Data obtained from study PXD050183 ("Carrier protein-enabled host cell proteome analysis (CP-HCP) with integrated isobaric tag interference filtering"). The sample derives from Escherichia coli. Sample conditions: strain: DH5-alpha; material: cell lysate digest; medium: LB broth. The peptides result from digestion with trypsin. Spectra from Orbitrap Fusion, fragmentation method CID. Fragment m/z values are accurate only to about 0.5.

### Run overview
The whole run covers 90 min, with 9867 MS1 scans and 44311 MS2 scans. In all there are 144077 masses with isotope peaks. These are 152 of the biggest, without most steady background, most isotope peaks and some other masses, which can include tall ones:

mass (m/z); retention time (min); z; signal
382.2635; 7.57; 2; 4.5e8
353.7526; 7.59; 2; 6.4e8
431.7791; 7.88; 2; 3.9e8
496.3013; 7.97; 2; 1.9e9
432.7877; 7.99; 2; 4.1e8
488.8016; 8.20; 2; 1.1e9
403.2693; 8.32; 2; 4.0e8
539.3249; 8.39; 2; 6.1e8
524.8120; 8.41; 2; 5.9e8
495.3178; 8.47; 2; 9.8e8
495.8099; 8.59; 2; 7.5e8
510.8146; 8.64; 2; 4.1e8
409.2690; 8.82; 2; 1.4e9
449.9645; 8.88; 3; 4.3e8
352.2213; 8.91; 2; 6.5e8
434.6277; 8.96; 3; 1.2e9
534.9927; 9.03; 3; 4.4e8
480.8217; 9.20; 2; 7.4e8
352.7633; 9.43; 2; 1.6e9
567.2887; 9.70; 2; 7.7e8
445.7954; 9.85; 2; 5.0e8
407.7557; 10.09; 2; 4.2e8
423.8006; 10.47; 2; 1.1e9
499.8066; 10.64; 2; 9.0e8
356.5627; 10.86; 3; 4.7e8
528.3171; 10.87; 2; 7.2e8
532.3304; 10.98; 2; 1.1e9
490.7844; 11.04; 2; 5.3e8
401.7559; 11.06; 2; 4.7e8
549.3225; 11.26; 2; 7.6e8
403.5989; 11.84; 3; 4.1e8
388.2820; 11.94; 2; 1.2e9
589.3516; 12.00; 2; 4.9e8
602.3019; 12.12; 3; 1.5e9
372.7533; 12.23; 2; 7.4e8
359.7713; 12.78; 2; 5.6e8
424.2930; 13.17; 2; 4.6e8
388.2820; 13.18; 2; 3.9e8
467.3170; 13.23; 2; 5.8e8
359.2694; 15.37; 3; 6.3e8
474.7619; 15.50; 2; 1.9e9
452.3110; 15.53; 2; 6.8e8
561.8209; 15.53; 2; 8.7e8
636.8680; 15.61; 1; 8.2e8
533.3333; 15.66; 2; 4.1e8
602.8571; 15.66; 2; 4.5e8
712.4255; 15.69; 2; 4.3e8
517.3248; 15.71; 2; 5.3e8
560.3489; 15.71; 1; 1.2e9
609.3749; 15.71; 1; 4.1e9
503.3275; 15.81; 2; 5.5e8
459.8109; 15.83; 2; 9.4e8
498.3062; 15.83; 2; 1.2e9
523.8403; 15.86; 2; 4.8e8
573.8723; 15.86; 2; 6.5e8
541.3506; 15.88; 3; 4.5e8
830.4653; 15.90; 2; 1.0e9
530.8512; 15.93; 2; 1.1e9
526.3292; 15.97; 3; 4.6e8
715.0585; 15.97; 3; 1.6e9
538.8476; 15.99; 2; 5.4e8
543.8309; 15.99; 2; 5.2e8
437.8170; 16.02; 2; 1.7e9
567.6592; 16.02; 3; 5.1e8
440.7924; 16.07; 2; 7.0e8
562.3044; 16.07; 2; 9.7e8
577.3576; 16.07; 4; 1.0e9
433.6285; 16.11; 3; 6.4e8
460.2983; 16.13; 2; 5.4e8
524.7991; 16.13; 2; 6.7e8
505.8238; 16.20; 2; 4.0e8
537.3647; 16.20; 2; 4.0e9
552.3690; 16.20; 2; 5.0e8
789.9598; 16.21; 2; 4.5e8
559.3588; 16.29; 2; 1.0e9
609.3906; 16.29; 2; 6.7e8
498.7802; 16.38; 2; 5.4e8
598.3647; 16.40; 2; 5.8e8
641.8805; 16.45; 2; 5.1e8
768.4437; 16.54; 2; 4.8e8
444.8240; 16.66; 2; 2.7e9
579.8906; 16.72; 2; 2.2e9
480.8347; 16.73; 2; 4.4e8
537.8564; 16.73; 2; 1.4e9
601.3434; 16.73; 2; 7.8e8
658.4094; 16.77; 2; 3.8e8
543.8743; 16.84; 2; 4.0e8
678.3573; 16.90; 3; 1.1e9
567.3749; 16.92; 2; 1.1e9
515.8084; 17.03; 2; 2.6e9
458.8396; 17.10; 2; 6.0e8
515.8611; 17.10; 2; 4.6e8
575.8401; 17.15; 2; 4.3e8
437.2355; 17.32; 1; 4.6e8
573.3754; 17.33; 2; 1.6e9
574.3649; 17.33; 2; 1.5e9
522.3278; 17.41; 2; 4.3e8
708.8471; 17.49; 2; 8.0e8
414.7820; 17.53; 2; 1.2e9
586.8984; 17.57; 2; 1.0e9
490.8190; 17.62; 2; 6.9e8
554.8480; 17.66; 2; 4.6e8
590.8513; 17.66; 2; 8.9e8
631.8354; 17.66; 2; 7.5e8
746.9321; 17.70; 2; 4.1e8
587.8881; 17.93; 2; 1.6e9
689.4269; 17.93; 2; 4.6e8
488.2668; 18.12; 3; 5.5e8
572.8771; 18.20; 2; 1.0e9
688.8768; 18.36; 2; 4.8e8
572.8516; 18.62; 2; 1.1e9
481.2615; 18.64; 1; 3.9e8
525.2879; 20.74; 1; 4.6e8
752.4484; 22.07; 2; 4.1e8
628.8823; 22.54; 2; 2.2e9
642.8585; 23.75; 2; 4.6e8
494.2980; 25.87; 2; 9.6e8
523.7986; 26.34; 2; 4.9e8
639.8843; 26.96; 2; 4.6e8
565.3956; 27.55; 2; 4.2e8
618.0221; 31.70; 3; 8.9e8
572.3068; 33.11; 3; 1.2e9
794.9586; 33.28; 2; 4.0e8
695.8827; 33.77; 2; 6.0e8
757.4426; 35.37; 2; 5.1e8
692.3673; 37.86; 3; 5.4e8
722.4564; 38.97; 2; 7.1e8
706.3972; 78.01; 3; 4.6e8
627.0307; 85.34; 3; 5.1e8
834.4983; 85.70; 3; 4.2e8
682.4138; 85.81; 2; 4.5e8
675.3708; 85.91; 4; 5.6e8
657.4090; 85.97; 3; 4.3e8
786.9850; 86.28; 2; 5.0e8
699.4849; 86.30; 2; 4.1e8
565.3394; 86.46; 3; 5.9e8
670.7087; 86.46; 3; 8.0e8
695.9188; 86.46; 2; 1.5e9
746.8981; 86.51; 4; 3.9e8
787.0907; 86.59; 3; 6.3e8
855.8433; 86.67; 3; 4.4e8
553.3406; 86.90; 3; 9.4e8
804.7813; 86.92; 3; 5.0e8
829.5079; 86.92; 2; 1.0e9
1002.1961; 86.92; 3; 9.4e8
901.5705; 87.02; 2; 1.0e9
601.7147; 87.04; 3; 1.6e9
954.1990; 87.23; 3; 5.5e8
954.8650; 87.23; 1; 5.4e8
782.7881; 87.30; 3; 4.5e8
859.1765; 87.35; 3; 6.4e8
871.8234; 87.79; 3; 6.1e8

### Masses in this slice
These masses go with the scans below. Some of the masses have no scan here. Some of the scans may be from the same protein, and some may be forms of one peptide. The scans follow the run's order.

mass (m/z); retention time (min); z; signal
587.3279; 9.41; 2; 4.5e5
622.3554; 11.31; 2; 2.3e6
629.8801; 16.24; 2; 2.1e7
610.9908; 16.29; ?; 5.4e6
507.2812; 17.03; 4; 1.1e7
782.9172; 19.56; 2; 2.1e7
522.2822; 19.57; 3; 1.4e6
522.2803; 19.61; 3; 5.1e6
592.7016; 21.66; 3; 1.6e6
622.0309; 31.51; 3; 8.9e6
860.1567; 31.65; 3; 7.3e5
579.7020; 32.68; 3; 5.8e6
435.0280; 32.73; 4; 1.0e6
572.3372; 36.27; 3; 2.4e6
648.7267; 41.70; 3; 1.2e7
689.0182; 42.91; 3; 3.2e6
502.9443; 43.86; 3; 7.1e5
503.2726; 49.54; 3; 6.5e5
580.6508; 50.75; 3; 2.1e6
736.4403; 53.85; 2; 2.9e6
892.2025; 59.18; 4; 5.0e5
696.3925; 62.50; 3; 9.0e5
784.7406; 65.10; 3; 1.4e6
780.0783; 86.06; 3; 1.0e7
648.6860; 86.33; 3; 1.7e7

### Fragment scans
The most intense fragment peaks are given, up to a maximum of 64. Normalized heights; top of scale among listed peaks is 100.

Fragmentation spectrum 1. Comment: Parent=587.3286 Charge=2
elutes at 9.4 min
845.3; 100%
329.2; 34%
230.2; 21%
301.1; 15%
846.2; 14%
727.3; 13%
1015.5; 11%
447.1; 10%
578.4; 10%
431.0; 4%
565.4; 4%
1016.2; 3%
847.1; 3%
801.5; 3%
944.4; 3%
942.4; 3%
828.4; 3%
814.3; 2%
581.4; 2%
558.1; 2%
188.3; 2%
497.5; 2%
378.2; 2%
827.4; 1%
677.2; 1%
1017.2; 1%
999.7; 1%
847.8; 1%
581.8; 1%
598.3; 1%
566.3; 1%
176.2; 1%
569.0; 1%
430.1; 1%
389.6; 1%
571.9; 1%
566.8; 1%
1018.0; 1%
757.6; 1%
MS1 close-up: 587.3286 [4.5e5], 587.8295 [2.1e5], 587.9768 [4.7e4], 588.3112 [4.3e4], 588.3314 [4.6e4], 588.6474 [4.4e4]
Fragment annotation:
447.1: y4
845.3: y8
329.2: b1 +(+229.16)-V
598.3: b4 +PAT
727.3: b5 +E
814.3: b6 +S
942.4: b7 +Q
828.4: y8-17
301.1: a1
578.4: parent-18^2
846.2: y8+i
Best candidate: (+229.16)-VPATESQGR
Confidence: 0.99
Not ruled out: nothing close
From: Peptide chain release factor 1 (prfA, P0A7I2)

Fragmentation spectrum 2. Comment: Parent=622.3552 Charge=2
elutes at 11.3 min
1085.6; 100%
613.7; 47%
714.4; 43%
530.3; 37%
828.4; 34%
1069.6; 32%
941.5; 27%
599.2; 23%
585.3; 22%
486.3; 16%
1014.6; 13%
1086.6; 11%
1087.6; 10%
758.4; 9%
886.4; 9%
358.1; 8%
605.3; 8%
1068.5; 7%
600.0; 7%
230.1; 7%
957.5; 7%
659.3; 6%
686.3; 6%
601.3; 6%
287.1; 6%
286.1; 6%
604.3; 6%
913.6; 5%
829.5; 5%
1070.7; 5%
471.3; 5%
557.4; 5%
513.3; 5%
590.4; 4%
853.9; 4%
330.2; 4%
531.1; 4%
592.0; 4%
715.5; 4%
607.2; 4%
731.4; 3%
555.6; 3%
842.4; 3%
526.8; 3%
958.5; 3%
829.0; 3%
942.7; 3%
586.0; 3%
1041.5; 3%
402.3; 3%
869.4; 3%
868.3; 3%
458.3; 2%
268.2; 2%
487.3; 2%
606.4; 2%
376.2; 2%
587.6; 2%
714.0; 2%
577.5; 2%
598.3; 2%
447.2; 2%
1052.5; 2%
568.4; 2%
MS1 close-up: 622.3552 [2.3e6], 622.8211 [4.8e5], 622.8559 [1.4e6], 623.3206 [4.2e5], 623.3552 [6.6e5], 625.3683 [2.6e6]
Fragment annotation:
530.3: y4
659.3: y5 +E
758.4: y6 +V
886.4: y7 +Q
957.5: y8 +A
287.1: b1 +(+229.16)-G
358.1: b2 +A
486.3: b3 +Q
585.3: b4 +V
714.4: b5 +E
828.4: b6 +N
941.5: b7 +I
1069.6: b8 +Q
286.1: y2-17
513.3: y4-17
868.3: y7-18
869.4: y7-17
568.4: b4-17
1052.5: b8-17
458.3: a3
686.3: a5
1041.5: a8
613.7: parent-18^2
487.3: b3+i
531.1: y4+i
715.5: b5+i
942.7: b7+i
958.5: y8+i
1070.7: b8+i
Best candidate: (+229.16)-GAQVENIQR
Confidence: 0.99
Not ruled out: nothing close
From: DNA helicase II (uvrD, P03018)

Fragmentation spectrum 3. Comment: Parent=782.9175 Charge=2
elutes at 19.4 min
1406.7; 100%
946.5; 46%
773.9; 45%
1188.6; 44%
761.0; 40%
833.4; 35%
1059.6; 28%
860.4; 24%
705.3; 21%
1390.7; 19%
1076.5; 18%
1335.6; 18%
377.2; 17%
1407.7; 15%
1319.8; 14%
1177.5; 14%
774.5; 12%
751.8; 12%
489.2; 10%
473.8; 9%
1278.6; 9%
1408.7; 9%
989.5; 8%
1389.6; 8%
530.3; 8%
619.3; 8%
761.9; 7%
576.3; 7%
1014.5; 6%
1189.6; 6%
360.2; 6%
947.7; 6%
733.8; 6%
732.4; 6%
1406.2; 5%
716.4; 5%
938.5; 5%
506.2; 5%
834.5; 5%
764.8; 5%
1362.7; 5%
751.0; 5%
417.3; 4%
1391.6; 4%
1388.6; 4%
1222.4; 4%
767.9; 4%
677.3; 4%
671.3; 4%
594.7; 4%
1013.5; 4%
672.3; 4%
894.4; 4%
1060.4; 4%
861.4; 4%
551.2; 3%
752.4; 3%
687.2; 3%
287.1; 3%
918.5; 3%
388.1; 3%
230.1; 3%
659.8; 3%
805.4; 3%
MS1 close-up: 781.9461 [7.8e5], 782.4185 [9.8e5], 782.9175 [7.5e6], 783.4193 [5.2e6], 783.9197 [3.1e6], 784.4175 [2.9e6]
Fragment annotation:
377.2: y3 +MAR
506.2: y4 +E
619.3: y5 +I
732.4: y6 +I
860.4: y7 +Q
989.5: y8 +E
1076.5: y9 +S
1177.5: y10 +T
1278.6: y11 +T
287.1: b1 +(+229.16)-G
388.1: b2 +T
489.2: b3 +T
576.3: b4 +S
705.3: b5 +E
833.4: b6 +Q
946.5: b7 +I
1059.6: b8 +I
1188.6: b9 +E
1319.8: b10 +M
1390.7: b11 +A
677.3: a5
805.4: a6
918.5: a7
1362.7: a11
773.9: parent-18^2
834.5: b6+i
861.4: y7+i
947.7: b7+i
1060.4: b8+i
1189.6: b9+i
1391.6: b11+i
Best candidate: (+229.16)-GTTSEQIIEMAR
Confidence: 0.99
Not ruled out: nothing close
From: Amidophosphoribosyltransferase (purF, P0AG16)

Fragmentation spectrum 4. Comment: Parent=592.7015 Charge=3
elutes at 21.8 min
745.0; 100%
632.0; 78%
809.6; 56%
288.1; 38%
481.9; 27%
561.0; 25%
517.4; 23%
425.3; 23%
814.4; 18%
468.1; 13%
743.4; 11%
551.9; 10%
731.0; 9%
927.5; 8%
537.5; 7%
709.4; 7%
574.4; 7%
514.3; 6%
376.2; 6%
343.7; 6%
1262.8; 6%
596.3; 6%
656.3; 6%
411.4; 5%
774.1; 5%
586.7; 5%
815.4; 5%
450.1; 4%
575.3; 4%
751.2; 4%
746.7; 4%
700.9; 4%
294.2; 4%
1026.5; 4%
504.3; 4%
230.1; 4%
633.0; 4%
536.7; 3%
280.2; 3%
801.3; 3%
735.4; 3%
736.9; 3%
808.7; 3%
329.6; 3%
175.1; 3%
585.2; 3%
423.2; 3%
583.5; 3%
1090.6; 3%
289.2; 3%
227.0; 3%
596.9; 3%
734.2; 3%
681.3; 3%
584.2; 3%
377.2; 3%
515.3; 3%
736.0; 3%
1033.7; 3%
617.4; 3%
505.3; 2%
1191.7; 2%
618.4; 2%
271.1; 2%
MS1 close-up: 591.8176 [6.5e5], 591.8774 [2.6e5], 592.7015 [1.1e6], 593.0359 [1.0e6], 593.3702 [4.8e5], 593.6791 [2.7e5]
Fragment annotation:
175.1: y1 +R
288.1: y2 +I
514.3: y4 +PE
585.2: y5 +A
656.3: y6 +A
743.4: y7 +S
814.4: y8 +A
927.5: y9 +L
1090.6: y10 +Y
294.2: b1^2 +(+229.16)-K(+229.16)
343.7: b2^2 +V
425.3: b3^2 +Y
481.9: b4^2 +L
1033.7: b5 +A
517.4: b5^2
561.0: b6^2 +S
1191.7: b7 +A
596.3: b7^2
1262.8: b8 +A
632.0: b8^2
745.0: b10^2 +PE
551.9: b6-18^2
515.3: y4+i
815.4: y8+i
Best candidate: (+229.16)-K(+229.16)VYLASAAPEIR
Confidence: 0.99
Not ruled out: nothing close
From: Amidophosphoribosyltransferase (purF, P0AG16)

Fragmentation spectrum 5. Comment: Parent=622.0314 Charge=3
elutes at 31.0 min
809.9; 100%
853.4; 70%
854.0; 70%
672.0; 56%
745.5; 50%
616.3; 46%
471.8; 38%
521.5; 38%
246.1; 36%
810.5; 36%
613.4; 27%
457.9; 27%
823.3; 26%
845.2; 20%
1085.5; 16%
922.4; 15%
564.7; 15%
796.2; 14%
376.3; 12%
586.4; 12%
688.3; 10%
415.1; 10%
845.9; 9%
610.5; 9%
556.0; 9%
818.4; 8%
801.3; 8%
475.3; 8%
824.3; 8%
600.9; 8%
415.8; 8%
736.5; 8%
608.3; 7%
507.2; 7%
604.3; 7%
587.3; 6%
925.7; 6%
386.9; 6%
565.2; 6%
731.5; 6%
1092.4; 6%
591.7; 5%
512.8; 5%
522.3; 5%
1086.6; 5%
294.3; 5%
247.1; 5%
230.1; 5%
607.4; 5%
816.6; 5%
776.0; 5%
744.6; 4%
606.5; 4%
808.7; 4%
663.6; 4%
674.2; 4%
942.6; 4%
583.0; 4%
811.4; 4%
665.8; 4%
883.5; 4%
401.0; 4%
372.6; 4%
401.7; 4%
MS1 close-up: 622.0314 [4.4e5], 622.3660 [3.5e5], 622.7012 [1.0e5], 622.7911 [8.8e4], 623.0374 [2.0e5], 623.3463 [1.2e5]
Fragment annotation:
246.1: y2 +AR
823.3: y7
922.4: y8 +V
1092.4: y10 +GL
294.3: b1^2 +(+229.16)-K(+229.16)
386.9: b3^2 +AN
415.1: b4^2 +G
942.6: b5 +L
471.8: b5^2
521.5: b6^2 +V
564.7: b7^2 +S
672.0: b9^2 +DV
745.5: b10^2 +F
809.9: b11^2 +E
845.9: b12^2 +A
556.0: b7-18^2
613.4: b8-18^2
744.6: a3
616.3: parent-18^3
824.3: y7+i
Best candidate: (+229.16)-K(+229.16)ANGLVSDVFEAR
Confidence: 0.99
Not ruled out: nothing close
From: Amidophosphoribosyltransferase (purF, P0AG16)

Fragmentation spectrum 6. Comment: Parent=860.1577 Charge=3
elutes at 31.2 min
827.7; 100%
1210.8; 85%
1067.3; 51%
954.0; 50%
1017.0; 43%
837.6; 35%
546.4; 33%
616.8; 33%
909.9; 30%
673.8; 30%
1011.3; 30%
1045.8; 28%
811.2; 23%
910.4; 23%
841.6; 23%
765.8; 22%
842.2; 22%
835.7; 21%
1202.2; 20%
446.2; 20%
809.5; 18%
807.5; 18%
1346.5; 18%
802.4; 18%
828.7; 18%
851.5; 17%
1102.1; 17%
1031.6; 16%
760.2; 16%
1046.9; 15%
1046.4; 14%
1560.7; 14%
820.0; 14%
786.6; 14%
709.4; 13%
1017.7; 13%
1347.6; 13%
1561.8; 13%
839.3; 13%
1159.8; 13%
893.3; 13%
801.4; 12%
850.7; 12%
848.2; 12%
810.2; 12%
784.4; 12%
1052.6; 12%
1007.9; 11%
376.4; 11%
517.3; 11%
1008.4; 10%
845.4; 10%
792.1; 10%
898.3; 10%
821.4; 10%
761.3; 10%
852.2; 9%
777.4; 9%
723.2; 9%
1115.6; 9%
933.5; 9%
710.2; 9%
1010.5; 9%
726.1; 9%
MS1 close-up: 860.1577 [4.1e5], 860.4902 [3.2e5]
Fragment annotation:
376.4: y1 +K(+229.16)
546.4: y3 +AV
841.6: y11^2
898.3: y12^2 +L
933.5: y13^2 +A
1031.6: y15^2 +PV
1067.3: y16^2 +A
446.2: b2 +(+229.16)-TD
517.3: b3 +A
784.4: b6 +PVA
1346.5: b11
673.8: b11^2
909.9: b13^2 +K(+229.16)D
1017.0: b15^2 +VD
1052.6: b16^2 +A
1102.1: b17^2 +V
760.2: y10^2 or y5
Best candidate: (+229.16)-TDAPVALYGNDK(+229.16)DVDAVK(+229.16)
Confidence: 0.99
Not ruled out: nothing close
From: Thiosulfate sulfurtransferase YnjE (ynjE, P78067)

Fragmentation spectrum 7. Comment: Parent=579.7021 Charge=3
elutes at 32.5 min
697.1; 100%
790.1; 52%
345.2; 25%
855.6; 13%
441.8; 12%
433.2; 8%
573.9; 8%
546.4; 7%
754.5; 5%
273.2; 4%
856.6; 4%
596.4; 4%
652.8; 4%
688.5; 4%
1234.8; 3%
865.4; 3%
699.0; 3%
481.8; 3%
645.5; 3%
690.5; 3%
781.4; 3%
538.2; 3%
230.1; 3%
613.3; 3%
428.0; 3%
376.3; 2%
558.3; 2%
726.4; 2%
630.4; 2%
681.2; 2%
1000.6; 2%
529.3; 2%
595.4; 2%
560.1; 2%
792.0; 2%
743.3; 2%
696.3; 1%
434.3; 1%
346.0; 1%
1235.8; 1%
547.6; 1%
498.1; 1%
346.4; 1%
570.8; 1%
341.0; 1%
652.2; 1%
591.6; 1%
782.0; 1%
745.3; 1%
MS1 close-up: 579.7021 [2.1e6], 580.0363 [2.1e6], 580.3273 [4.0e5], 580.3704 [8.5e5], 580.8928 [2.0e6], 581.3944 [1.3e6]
Fragment annotation:
376.3: y1 +K(+229.16)
433.2: y2 +G
546.4: y3 +L
645.5: y4 +V
855.6: y6 +PL
697.1: y11^2
345.2: b1 +(+229.16)-D
613.3: b4 +PNG
726.4: b5 +I
441.8: b6^2 +R
652.8: b10^2
573.9: parent-18^3
434.3: y2+i
547.6: y3+i
856.6: y6+i
Best candidate: (+229.16)-DPNGIRPLVLGK(+229.16)
Confidence: 0.99
Not ruled out: nothing close
From: Amidophosphoribosyltransferase (purF, P0AG16)

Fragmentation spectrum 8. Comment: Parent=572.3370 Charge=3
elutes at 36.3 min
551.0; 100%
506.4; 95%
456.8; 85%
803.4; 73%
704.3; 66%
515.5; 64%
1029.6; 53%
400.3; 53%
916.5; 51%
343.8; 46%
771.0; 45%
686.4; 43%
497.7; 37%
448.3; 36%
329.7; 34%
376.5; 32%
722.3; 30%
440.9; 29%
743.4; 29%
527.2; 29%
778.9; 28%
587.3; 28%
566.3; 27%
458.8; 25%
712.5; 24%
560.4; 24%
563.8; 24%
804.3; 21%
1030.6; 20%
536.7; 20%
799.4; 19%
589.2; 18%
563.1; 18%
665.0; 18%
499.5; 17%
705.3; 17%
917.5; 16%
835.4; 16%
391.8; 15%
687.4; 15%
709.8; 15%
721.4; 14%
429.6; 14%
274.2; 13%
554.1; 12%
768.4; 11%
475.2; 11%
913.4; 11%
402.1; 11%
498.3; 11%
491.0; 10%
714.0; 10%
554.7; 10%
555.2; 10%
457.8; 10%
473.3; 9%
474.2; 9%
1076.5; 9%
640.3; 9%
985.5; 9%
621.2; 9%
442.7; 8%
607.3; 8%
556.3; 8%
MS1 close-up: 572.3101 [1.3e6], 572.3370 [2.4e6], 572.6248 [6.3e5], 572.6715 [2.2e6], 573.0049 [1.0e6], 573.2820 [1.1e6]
Fragment annotation:
274.2: y2 +VR
589.2: y5 +DSI
704.3: y6 +D
803.4: y7 +V
402.1: y7^2
916.5: y8 +L
458.8: y8^2
1029.6: y9 +L
515.5: y9^2
473.3: b2 +DK(+229.16)
587.3: b3 +N
686.4: b4 +V
799.4: b5 +L
400.3: b5^2
456.8: b6^2 +L
506.4: b7^2 +V
563.8: b8^2 +D
665.0: b10^2 +DS
721.4: b11^2 +I
771.0: b12^2 +V
712.5: b11-18^2
343.8: b4^2 or y6-18^2
566.3: parent-18^3
687.4: b4+i
705.3: y6+i
804.3: y7+i
917.5: y8+i
1030.6: y9+i
Best candidate: DK(+229.16)NVLLVDDSIVR
Confidence: 0.98
Not ruled out: nothing close
From: Amidophosphoribosyltransferase (purF, P0AG16)

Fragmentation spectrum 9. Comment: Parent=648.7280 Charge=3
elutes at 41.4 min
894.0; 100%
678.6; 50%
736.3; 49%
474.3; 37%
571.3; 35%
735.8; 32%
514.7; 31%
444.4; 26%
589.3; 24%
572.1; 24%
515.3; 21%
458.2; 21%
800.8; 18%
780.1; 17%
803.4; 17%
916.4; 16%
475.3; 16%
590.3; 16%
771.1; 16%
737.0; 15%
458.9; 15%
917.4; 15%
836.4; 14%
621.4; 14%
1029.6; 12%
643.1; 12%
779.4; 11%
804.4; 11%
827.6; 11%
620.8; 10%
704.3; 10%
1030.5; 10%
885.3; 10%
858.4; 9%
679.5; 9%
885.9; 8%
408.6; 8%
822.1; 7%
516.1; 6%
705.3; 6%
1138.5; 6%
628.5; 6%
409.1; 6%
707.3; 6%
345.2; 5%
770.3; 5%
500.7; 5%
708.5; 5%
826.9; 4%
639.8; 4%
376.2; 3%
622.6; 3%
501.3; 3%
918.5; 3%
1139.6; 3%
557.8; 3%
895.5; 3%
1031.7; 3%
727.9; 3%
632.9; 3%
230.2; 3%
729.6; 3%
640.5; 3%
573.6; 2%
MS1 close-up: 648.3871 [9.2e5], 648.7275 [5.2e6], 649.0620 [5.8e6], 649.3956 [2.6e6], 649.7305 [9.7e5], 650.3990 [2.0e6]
Against scan 8, the neutral mass is about 229.17 Da heavier. Recurring here: that scan's y5, y6, y7, y8, y8^2 and y9. Shifted by that mass, divided by the ion's charge: scan 8's b6^2 to 571.3, b7^2 to 620.8, b8^2 to 678.6, b10^2 to 779.4, b11^2 to 836.4.
Fragment annotation:
474.3: y4
589.3: y5 +D
704.3: y6 +D
803.4: y7 +V
916.4: y8 +L
458.9: y8^2
1029.6: y9 +L
800.8: y12^2 +K(+229.16)NV
345.2: b1 +(+229.16)-D
458.2: b4^2 +K(+229.16)NV
571.3: b6^2 +LL
620.8: b7^2 +V
678.6: b8^2 +D
736.3: b9^2 +D
779.4: b10^2 +S
836.4: b11^2 +I
885.3: b12^2 +V
826.9: b11-18^2
515.3: y9^2 or b5^2
643.1: parent-18^3
475.3: y4+i
705.3: y6+i
804.4: y7+i
1030.5: y9+i
Best candidate: (+229.16)-DK(+229.16)NVLLVDDSIVR
Confidence: 0.99
Not ruled out: nothing close
From: Amidophosphoribosyltransferase (purF, P0AG16)

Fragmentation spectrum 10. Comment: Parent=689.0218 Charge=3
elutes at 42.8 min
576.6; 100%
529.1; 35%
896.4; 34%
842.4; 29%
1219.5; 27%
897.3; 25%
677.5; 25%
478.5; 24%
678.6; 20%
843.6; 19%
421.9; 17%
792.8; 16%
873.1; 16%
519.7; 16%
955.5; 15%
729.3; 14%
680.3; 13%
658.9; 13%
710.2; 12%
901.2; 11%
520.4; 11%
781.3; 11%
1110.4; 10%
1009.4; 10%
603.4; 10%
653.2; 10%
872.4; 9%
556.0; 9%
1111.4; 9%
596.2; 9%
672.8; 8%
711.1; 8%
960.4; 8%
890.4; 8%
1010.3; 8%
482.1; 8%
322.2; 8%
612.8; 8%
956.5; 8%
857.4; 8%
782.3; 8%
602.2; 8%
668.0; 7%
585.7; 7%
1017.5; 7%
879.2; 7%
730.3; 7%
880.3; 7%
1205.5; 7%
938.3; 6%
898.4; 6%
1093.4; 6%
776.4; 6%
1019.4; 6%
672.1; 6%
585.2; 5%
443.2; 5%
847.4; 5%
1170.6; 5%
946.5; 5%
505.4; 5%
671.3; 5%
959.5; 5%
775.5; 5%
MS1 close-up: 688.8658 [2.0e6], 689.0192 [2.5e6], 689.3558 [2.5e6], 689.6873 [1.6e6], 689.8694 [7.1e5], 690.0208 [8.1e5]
Fragment annotation:
322.2: y2 +FR
482.1: y3 +C(+57.02)
596.2: y4 +N
710.2: y5 +N
781.3: y6 +A
896.4: y7 +D
1009.4: y8 +I
505.4: y8^2
1110.4: y9 +T
556.0: y9^2
612.8: y10^2 +I
890.4: y16^2
729.3: b6
842.4: b7 +I
421.9: b7^2
955.5: b8 +I
478.5: b8^2
529.1: b9^2 +T
792.8: b14^2
872.4: b15^2 +C(+57.02)
879.2: y7-17
1093.4: y9-17
1205.5: y10-18
603.4: y10-18^2
519.7: b9-18^2
576.6: b10-18^2
730.3: b6+i
897.3: y7+i
956.5: b8+i
1010.3: y8+i
1111.4: y9+i
Best candidate: (+229.16)-GQDAAGIITIDANNC(+57.02)FR
Confidence: 0.99
Not ruled out: nothing close
From: Amidophosphoribosyltransferase (purF, P0AG16)

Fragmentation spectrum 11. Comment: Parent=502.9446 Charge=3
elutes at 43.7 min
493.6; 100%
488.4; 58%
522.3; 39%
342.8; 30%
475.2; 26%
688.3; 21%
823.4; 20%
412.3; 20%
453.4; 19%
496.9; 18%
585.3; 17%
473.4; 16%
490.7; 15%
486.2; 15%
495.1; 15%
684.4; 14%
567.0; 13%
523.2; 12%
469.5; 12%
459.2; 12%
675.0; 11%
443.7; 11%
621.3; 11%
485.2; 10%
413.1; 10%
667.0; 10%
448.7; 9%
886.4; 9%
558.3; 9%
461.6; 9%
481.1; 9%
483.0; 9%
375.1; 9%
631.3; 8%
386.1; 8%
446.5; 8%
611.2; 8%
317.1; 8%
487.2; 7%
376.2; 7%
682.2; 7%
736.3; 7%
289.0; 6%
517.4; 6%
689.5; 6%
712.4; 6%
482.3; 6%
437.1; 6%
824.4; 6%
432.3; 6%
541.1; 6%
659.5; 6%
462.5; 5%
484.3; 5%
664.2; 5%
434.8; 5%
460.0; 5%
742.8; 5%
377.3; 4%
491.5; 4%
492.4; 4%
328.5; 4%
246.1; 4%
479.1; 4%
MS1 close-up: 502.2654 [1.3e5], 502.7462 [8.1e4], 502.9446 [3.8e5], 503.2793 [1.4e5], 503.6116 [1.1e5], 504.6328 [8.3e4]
Relative to scan 5, the neutral mass is about 357.26 Da lighter. Recurring here: that scan's y2 and y7. Moved by the same mass, divided by the ion's charge: that scan's b5 to 585.3 (b4 here), b6^2 to 342.8 (b5^2 here), b9^2 to 493.6 (b8^2 here), b10^2 to 567.0 (b9^2 here), b11^2 to 631.3 (b10^2 here).
Fragment annotation:
246.1: y2 +AR
375.1: y3 +E
522.3: y4 +F
621.3: y5 +V
736.3: y6 +D
823.4: y7 +S
412.3: y7^2
461.6: y8^2 +V
585.3: b4
684.4: b5 +V
342.8: b5^2
886.4: b7 +SD
443.7: b7^2
493.6: b8^2 +V
567.0: b9^2 +F
631.3: b10^2 +E
667.0: b11^2 +A
484.3: b8-18^2
496.9: parent-18^3
523.2: y4+i
824.4: y7+i
Best candidate: (+229.16)-ANGLVSDVFEAR
Confidence: 0.99
Not ruled out: nothing close
From: Amidophosphoribosyltransferase (purF, P0AG16)

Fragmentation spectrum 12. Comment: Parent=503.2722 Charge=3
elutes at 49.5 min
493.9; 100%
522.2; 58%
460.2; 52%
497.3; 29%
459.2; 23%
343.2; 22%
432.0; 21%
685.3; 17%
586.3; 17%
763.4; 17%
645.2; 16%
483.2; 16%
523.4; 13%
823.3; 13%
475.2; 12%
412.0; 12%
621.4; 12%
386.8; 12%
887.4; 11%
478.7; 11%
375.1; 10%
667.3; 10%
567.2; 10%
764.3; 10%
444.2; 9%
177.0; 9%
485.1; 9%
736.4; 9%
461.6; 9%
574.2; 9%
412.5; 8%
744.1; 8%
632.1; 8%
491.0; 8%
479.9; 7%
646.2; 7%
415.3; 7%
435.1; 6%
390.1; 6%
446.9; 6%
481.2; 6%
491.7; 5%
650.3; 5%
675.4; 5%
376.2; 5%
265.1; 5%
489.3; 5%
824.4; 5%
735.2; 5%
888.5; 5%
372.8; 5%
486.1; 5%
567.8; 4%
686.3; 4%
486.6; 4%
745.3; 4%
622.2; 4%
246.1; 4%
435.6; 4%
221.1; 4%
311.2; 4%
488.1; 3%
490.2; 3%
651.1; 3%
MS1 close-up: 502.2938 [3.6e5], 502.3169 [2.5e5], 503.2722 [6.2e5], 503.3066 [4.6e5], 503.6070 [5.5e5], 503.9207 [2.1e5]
Relative to scan 11, this peptide measures about 0.98 Da heavier. The peaks in common include that scan's y2, y3, y4, y5, y6, y7, y7^2 and y8^2.
Fragment annotation:
246.1: y2 +AR
375.1: y3 +E
522.2: y4 +F
621.4: y5 +V
311.2: y5^2
736.4: y6 +D
823.3: y7 +S
412.0: y7^2
461.6: y8^2 +V
586.3: b4
685.3: b5 +V
386.8: b6^2 +S
887.4: b7 +D
444.2: b7^2
493.9: b8^2 +V
567.2: b9^2 +F
497.3: parent-18^3
523.4: y4+i
622.2: y5+i
686.3: b5+i
824.4: y7+i
888.5: b7+i
Best candidate: (+229.16)-AN(+0.98)GLVSDVFEAR
Confidence: 0.85
Not ruled out: something else - 0.15
From: Amidophosphoribosyltransferase (purF, P0AG16)

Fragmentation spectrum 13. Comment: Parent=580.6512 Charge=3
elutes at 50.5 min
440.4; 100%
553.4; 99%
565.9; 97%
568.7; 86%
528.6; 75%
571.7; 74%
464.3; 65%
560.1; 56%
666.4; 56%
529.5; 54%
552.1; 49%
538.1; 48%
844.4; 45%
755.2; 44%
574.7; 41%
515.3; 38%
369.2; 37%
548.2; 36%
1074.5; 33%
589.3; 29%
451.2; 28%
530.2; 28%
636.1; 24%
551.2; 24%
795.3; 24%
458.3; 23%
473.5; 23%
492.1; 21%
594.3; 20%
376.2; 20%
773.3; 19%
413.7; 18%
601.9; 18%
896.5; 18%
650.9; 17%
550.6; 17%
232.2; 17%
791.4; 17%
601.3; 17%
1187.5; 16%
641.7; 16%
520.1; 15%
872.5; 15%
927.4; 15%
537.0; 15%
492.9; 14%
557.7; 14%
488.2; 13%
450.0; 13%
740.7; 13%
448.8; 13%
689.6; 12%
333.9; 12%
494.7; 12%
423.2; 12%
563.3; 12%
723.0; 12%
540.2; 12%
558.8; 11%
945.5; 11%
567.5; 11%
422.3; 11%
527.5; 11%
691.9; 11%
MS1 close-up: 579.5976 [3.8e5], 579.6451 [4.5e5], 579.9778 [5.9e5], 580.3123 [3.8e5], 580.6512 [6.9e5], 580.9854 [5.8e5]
Fragment annotation:
232.2: y2 +GR
369.2: y3 +H
553.4: y5 +IA
666.4: y6 +L
333.9: y6^2
795.3: y7 +E
896.5: y8 +T
448.8: y8^2
458.3: b2 +(+229.16)-ID
589.3: b3 +M
773.3: b5 +PS
844.4: b6 +A
945.5: b7 +T
473.5: b7^2
1074.5: b8 +E
538.1: b8^2
1187.5: b9 +L
594.3: b9^2
650.9: b10^2 +I
755.2: b12^2 +AH
423.2: y4-17
927.4: b7-18
464.3: b7-18^2
528.6: b8-18^2
641.7: y12^2 or b10-18^2
574.7: parent-18^3
Best candidate: (+229.16)-IDMPSATELIAHGR
Confidence: 0.99
Not ruled out: nothing close
From: Amidophosphoribosyltransferase (purF, P0AG16)

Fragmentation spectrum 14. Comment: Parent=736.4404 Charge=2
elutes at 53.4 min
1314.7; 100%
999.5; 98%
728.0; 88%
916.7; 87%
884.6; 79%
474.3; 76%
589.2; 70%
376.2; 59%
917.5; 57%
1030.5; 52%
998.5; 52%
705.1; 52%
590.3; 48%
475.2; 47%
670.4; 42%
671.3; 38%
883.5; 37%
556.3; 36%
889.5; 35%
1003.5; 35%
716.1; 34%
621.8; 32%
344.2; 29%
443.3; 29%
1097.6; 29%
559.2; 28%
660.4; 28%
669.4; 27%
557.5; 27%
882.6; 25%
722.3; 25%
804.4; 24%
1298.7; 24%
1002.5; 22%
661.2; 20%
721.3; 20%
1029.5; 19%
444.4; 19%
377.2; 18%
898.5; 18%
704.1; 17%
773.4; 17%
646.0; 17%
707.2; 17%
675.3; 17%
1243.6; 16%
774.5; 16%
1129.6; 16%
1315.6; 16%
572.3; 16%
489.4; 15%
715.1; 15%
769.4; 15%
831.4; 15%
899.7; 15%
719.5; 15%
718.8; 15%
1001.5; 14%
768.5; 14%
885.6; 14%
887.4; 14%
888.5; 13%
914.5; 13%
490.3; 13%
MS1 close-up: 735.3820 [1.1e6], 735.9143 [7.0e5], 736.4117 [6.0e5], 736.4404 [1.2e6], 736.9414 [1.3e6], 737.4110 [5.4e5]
Against scan 8, this peptide measures about 243.12 Da lighter. Recurring here: scan 8's y5 and y9. Shifted by that mass: that scan's b3 to 344.2 (b1 here), b4 to 443.3 (b2 here), b5 to 556.3 (b3 here).
Fragment annotation:
474.3: y4
589.2: y5 +D
1029.5: y9
344.2: b1 +(+229.16)-N
443.3: b2 +V
556.3: b3 +L
669.4: b4 +L
768.5: b5 +V
883.5: b6 +D
998.5: b7 +D
572.3: y5-17
898.5: y8-18
Best candidate: (+229.16)-NVLLVDDSIVR
Confidence: 0.99
Not ruled out: nothing close
From: Amidophosphoribosyltransferase (purF, P0AG16)

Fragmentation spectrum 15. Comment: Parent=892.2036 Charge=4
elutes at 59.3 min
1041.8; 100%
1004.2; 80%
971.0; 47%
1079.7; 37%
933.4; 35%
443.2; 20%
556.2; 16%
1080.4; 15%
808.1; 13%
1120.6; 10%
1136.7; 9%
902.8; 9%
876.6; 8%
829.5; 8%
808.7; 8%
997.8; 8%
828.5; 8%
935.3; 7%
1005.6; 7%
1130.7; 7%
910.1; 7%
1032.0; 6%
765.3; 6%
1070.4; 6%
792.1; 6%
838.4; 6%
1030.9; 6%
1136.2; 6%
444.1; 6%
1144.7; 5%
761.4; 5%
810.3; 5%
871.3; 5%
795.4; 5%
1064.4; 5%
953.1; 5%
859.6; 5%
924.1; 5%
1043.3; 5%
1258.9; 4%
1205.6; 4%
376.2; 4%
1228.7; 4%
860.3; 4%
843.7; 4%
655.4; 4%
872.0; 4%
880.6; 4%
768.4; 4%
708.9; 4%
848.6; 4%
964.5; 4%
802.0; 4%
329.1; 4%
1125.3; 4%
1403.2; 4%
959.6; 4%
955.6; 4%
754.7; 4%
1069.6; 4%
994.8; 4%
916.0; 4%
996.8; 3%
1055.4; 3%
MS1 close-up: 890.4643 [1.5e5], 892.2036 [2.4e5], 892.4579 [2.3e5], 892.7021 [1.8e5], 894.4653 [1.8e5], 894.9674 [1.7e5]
Fragment annotation: no ion series assigned
Best candidate: not identified

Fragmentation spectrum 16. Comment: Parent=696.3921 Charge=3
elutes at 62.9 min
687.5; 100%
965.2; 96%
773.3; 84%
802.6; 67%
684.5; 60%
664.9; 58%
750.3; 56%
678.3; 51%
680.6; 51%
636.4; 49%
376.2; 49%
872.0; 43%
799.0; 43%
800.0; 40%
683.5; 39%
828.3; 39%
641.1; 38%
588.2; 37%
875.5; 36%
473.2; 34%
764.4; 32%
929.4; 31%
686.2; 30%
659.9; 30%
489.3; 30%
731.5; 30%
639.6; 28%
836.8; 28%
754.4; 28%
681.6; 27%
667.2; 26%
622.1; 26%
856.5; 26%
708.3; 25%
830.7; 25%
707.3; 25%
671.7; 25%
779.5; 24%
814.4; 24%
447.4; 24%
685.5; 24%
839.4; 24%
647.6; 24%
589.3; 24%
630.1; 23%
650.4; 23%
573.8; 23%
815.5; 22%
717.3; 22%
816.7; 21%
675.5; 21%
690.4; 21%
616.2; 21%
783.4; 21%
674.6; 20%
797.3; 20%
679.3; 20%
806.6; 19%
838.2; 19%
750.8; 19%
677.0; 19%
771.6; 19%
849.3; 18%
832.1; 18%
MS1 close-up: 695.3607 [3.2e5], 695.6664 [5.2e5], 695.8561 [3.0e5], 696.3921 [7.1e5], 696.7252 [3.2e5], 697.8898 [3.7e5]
Fragment annotation:
376.2: y1 +K(+229.16)
489.3: y2 +L
717.3: y4 +EV
929.4: y6 +LV
814.4: y12^2
872.0: y13^2 +D
616.2: b3 +(+229.16)-DDR
636.4: b9^2
686.2: b10^2 +V
750.3: b11^2 +E
856.5: b13^2 +VL
588.2: y3 or a3
690.4: parent-18^3
Best candidate: (+229.16)-DDRPVGEC(+57.02)LVEVLK(+229.16)
Confidence: 0.99
Not ruled out: nothing close
From: HTH-type transcriptional repressor BdcR (bdcR, P39334)

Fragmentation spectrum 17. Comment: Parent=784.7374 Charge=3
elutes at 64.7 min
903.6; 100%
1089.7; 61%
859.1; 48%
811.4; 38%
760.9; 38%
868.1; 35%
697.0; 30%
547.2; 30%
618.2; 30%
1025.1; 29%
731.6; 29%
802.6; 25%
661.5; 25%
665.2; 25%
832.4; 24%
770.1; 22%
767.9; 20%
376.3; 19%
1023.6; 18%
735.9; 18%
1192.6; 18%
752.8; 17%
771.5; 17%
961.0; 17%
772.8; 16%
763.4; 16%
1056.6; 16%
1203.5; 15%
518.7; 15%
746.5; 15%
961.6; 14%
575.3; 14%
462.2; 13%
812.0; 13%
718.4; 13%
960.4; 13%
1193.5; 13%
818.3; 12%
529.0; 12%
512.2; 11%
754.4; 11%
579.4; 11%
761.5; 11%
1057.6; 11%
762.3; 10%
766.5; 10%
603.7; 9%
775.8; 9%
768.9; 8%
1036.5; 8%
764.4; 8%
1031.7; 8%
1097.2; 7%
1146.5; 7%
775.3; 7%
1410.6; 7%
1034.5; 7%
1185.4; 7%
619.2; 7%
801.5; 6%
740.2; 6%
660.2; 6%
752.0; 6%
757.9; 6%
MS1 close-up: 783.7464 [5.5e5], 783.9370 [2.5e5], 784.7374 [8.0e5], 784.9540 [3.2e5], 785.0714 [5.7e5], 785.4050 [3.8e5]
Fragment annotation:
547.2: y4
618.2: y5 +A
832.4: y7 +TI
960.4: y8 +Q
1031.7: y9 +A
1146.5: y10 +D
1203.5: y11 +G
462.2: b6^2
1036.5: b7 +L
518.7: b7^2
575.3: b8^2 +L
603.7: b9^2 +G
661.5: b10^2 +D
697.0: b11^2 +A
760.9: b12^2 +Q
811.4: b13^2 +T
868.1: b14^2 +I
903.6: b15^2 +A
961.0: b16^2 +D
1025.1: b17^2 +Q
1089.7: b18^2 +E
1185.4: y11-18
752.0: b12-18^2
859.1: b14-18^2
619.2: y5+i
Best candidate: (+229.16)-HEEVQALLGDAQTIADQER
Confidence: 0.99
Not ruled out: nothing close
From: Peptide chain release factor 1 (prfA, P0A7I2)

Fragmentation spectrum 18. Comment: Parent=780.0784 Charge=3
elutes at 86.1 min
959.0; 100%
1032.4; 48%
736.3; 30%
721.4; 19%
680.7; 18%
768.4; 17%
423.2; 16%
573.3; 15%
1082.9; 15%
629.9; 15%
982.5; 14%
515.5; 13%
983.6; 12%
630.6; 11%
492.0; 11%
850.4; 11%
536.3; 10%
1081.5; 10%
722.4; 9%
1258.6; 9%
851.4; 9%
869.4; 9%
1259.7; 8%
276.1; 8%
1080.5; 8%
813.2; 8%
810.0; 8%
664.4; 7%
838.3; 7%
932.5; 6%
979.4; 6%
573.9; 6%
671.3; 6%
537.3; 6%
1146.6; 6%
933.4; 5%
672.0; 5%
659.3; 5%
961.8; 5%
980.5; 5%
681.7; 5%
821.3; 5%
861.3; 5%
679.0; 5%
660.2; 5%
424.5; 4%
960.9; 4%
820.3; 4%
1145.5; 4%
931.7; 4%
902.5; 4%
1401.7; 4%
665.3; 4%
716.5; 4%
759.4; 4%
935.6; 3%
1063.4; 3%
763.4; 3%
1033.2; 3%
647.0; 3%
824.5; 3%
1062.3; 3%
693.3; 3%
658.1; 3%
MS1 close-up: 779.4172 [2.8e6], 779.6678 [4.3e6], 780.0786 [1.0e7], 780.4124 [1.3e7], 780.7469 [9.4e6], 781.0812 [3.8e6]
Fragment annotation:
276.1: y2 +TR
423.2: y3 +F
536.3: y4 +L
664.4: y5 +Q
721.4: y6 +G
850.4: y7 +E
979.4: y8 +E
1080.5: y9 +T
679.0: y11^2 +YI
869.4: b7
982.5: b8 +I
492.0: b8^2
1145.5: b9 +Y
573.3: b9^2
1258.6: b10 +I
629.9: b10^2
680.7: b11^2 +T
959.0: b16^2
1032.4: b17^2 +F
1082.9: b18^2 +T
671.3: b11-18^2
736.3: b12-18^2
665.3: y5+i
722.4: y6+i
980.5: y8+i
1259.7: b10+i
Best candidate: (+229.16)-DVAPGEAIYITEEGQLFTR
Confidence: 0.99
Not ruled out: nothing close
From: Amidophosphoribosyltransferase (purF, P0AG16)

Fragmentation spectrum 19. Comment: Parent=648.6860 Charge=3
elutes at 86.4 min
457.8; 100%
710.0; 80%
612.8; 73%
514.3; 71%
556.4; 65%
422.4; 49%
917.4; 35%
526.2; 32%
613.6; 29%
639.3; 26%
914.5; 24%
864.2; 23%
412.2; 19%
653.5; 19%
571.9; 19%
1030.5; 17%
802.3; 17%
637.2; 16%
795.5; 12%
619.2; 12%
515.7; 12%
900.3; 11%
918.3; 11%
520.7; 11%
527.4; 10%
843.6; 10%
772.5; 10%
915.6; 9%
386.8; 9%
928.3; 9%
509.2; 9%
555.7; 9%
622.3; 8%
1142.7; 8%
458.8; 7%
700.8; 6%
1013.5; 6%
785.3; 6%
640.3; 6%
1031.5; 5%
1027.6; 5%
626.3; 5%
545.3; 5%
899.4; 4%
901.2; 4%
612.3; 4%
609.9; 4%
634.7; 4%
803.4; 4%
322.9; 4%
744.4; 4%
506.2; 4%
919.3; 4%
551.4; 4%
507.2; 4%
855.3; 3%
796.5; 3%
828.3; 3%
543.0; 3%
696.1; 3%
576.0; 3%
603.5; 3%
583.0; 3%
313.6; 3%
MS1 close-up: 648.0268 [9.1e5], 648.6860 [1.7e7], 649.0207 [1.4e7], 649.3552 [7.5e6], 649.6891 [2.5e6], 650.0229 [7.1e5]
Fragment annotation:
412.2: y4
526.2: y5 +N
639.3: y6 +I
802.3: y7 +Y
917.4: y8 +D
1030.5: y9 +I
515.7: y9^2
551.4: y10^2 +A
545.3: b3 +(+229.16)-ITT
772.5: b5 +VQ
386.8: b5^2
843.6: b6 +A
422.4: b6^2
914.5: b7 +A
457.8: b7^2
1027.6: b8 +I
514.3: b8^2
1142.7: b9 +D
571.9: b9^2
653.5: b10^2 +Y
710.0: b11^2 +I
795.5: b13^2 +NG
864.2: b14^2 +H
928.3: b15^2 +Q
509.2: y5-17
622.3: y6-17
785.3: y7-17
899.4: y8-18
900.3: y8-17
626.3: b4-18
527.4: y5+i
640.3: y6+i
803.4: y7+i
901.2: y8-17+i
915.6: b7+i
918.3: y8+i
1031.5: y9+i
Best candidate: (+229.16)-ITTVQAAIDYINGHQA
Confidence: 0.99
Not ruled out: nothing close
From: Acyl carrier protein (acpP, P0A6B0)

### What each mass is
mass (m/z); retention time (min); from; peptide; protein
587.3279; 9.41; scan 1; (+229.16)-VPATESQGR; prfA
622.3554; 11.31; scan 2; (+229.16)-GAQVENIQR; uvrD
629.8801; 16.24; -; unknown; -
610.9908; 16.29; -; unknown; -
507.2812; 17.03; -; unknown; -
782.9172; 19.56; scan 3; (+229.16)-GTTSEQIIEMAR; purF
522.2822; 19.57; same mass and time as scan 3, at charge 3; (+229.16)-GTTSEQIIEMAR; purF
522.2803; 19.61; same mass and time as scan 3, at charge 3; (+229.16)-GTTSEQIIEMAR; purF
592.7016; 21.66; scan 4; (+229.16)-K(+229.16)VYLASAAPEIR; purF
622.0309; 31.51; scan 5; (+229.16)-K(+229.16)ANGLVSDVFEAR; purF
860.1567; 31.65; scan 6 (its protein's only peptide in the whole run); (+229.16)-TDAPVALYGNDK(+229.16)DVDAVK(+229.16); ynjE (rests on one peptide)
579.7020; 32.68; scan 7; (+229.16)-DPNGIRPLVLGK(+229.16); purF
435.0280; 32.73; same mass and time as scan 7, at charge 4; (+229.16)-DPNGIRPLVLGK(+229.16); purF
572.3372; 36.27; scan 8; DK(+229.16)NVLLVDDSIVR; purF
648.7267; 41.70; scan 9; (+229.16)-DK(+229.16)NVLLVDDSIVR; purF
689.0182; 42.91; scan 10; (+229.16)-GQDAAGIITIDANNC(+57.02)FR; purF
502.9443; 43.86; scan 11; (+229.16)-ANGLVSDVFEAR; purF
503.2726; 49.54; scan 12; (+229.16)-AN(+0.98)GLVSDVFEAR; purF
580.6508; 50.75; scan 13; (+229.16)-IDMPSATELIAHGR; purF
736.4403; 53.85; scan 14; (+229.16)-NVLLVDDSIVR; purF
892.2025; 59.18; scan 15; unknown; -
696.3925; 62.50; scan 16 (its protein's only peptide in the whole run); (+229.16)-DDRPVGEC(+57.02)LVEVLK(+229.16); bdcR (rests on one peptide)
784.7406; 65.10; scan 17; (+229.16)-HEEVQALLGDAQTIADQER; prfA
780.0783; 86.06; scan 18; (+229.16)-DVAPGEAIYITEEGQLFTR; purF
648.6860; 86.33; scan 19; (+229.16)-ITTVQAAIDYINGHQA; acpP

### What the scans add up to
- Scans 1 and 17: 2 peptides of Peptide chain release factor 1 (prfA, P0A7I2). These scans cover residues 16-34 and 187-195 of its 360 residues.
- Scans 3, 4, 5, 7, 8, 9, 10, 11, 12, 13, 14 and 18: 10 peptides of Amidophosphoribosyltransferase (purF, P0AG16). These scans cover residues 28-44, 47-59, 184-195, 224-242, 360-384, 390-401 and 408-421 of its 505 residues.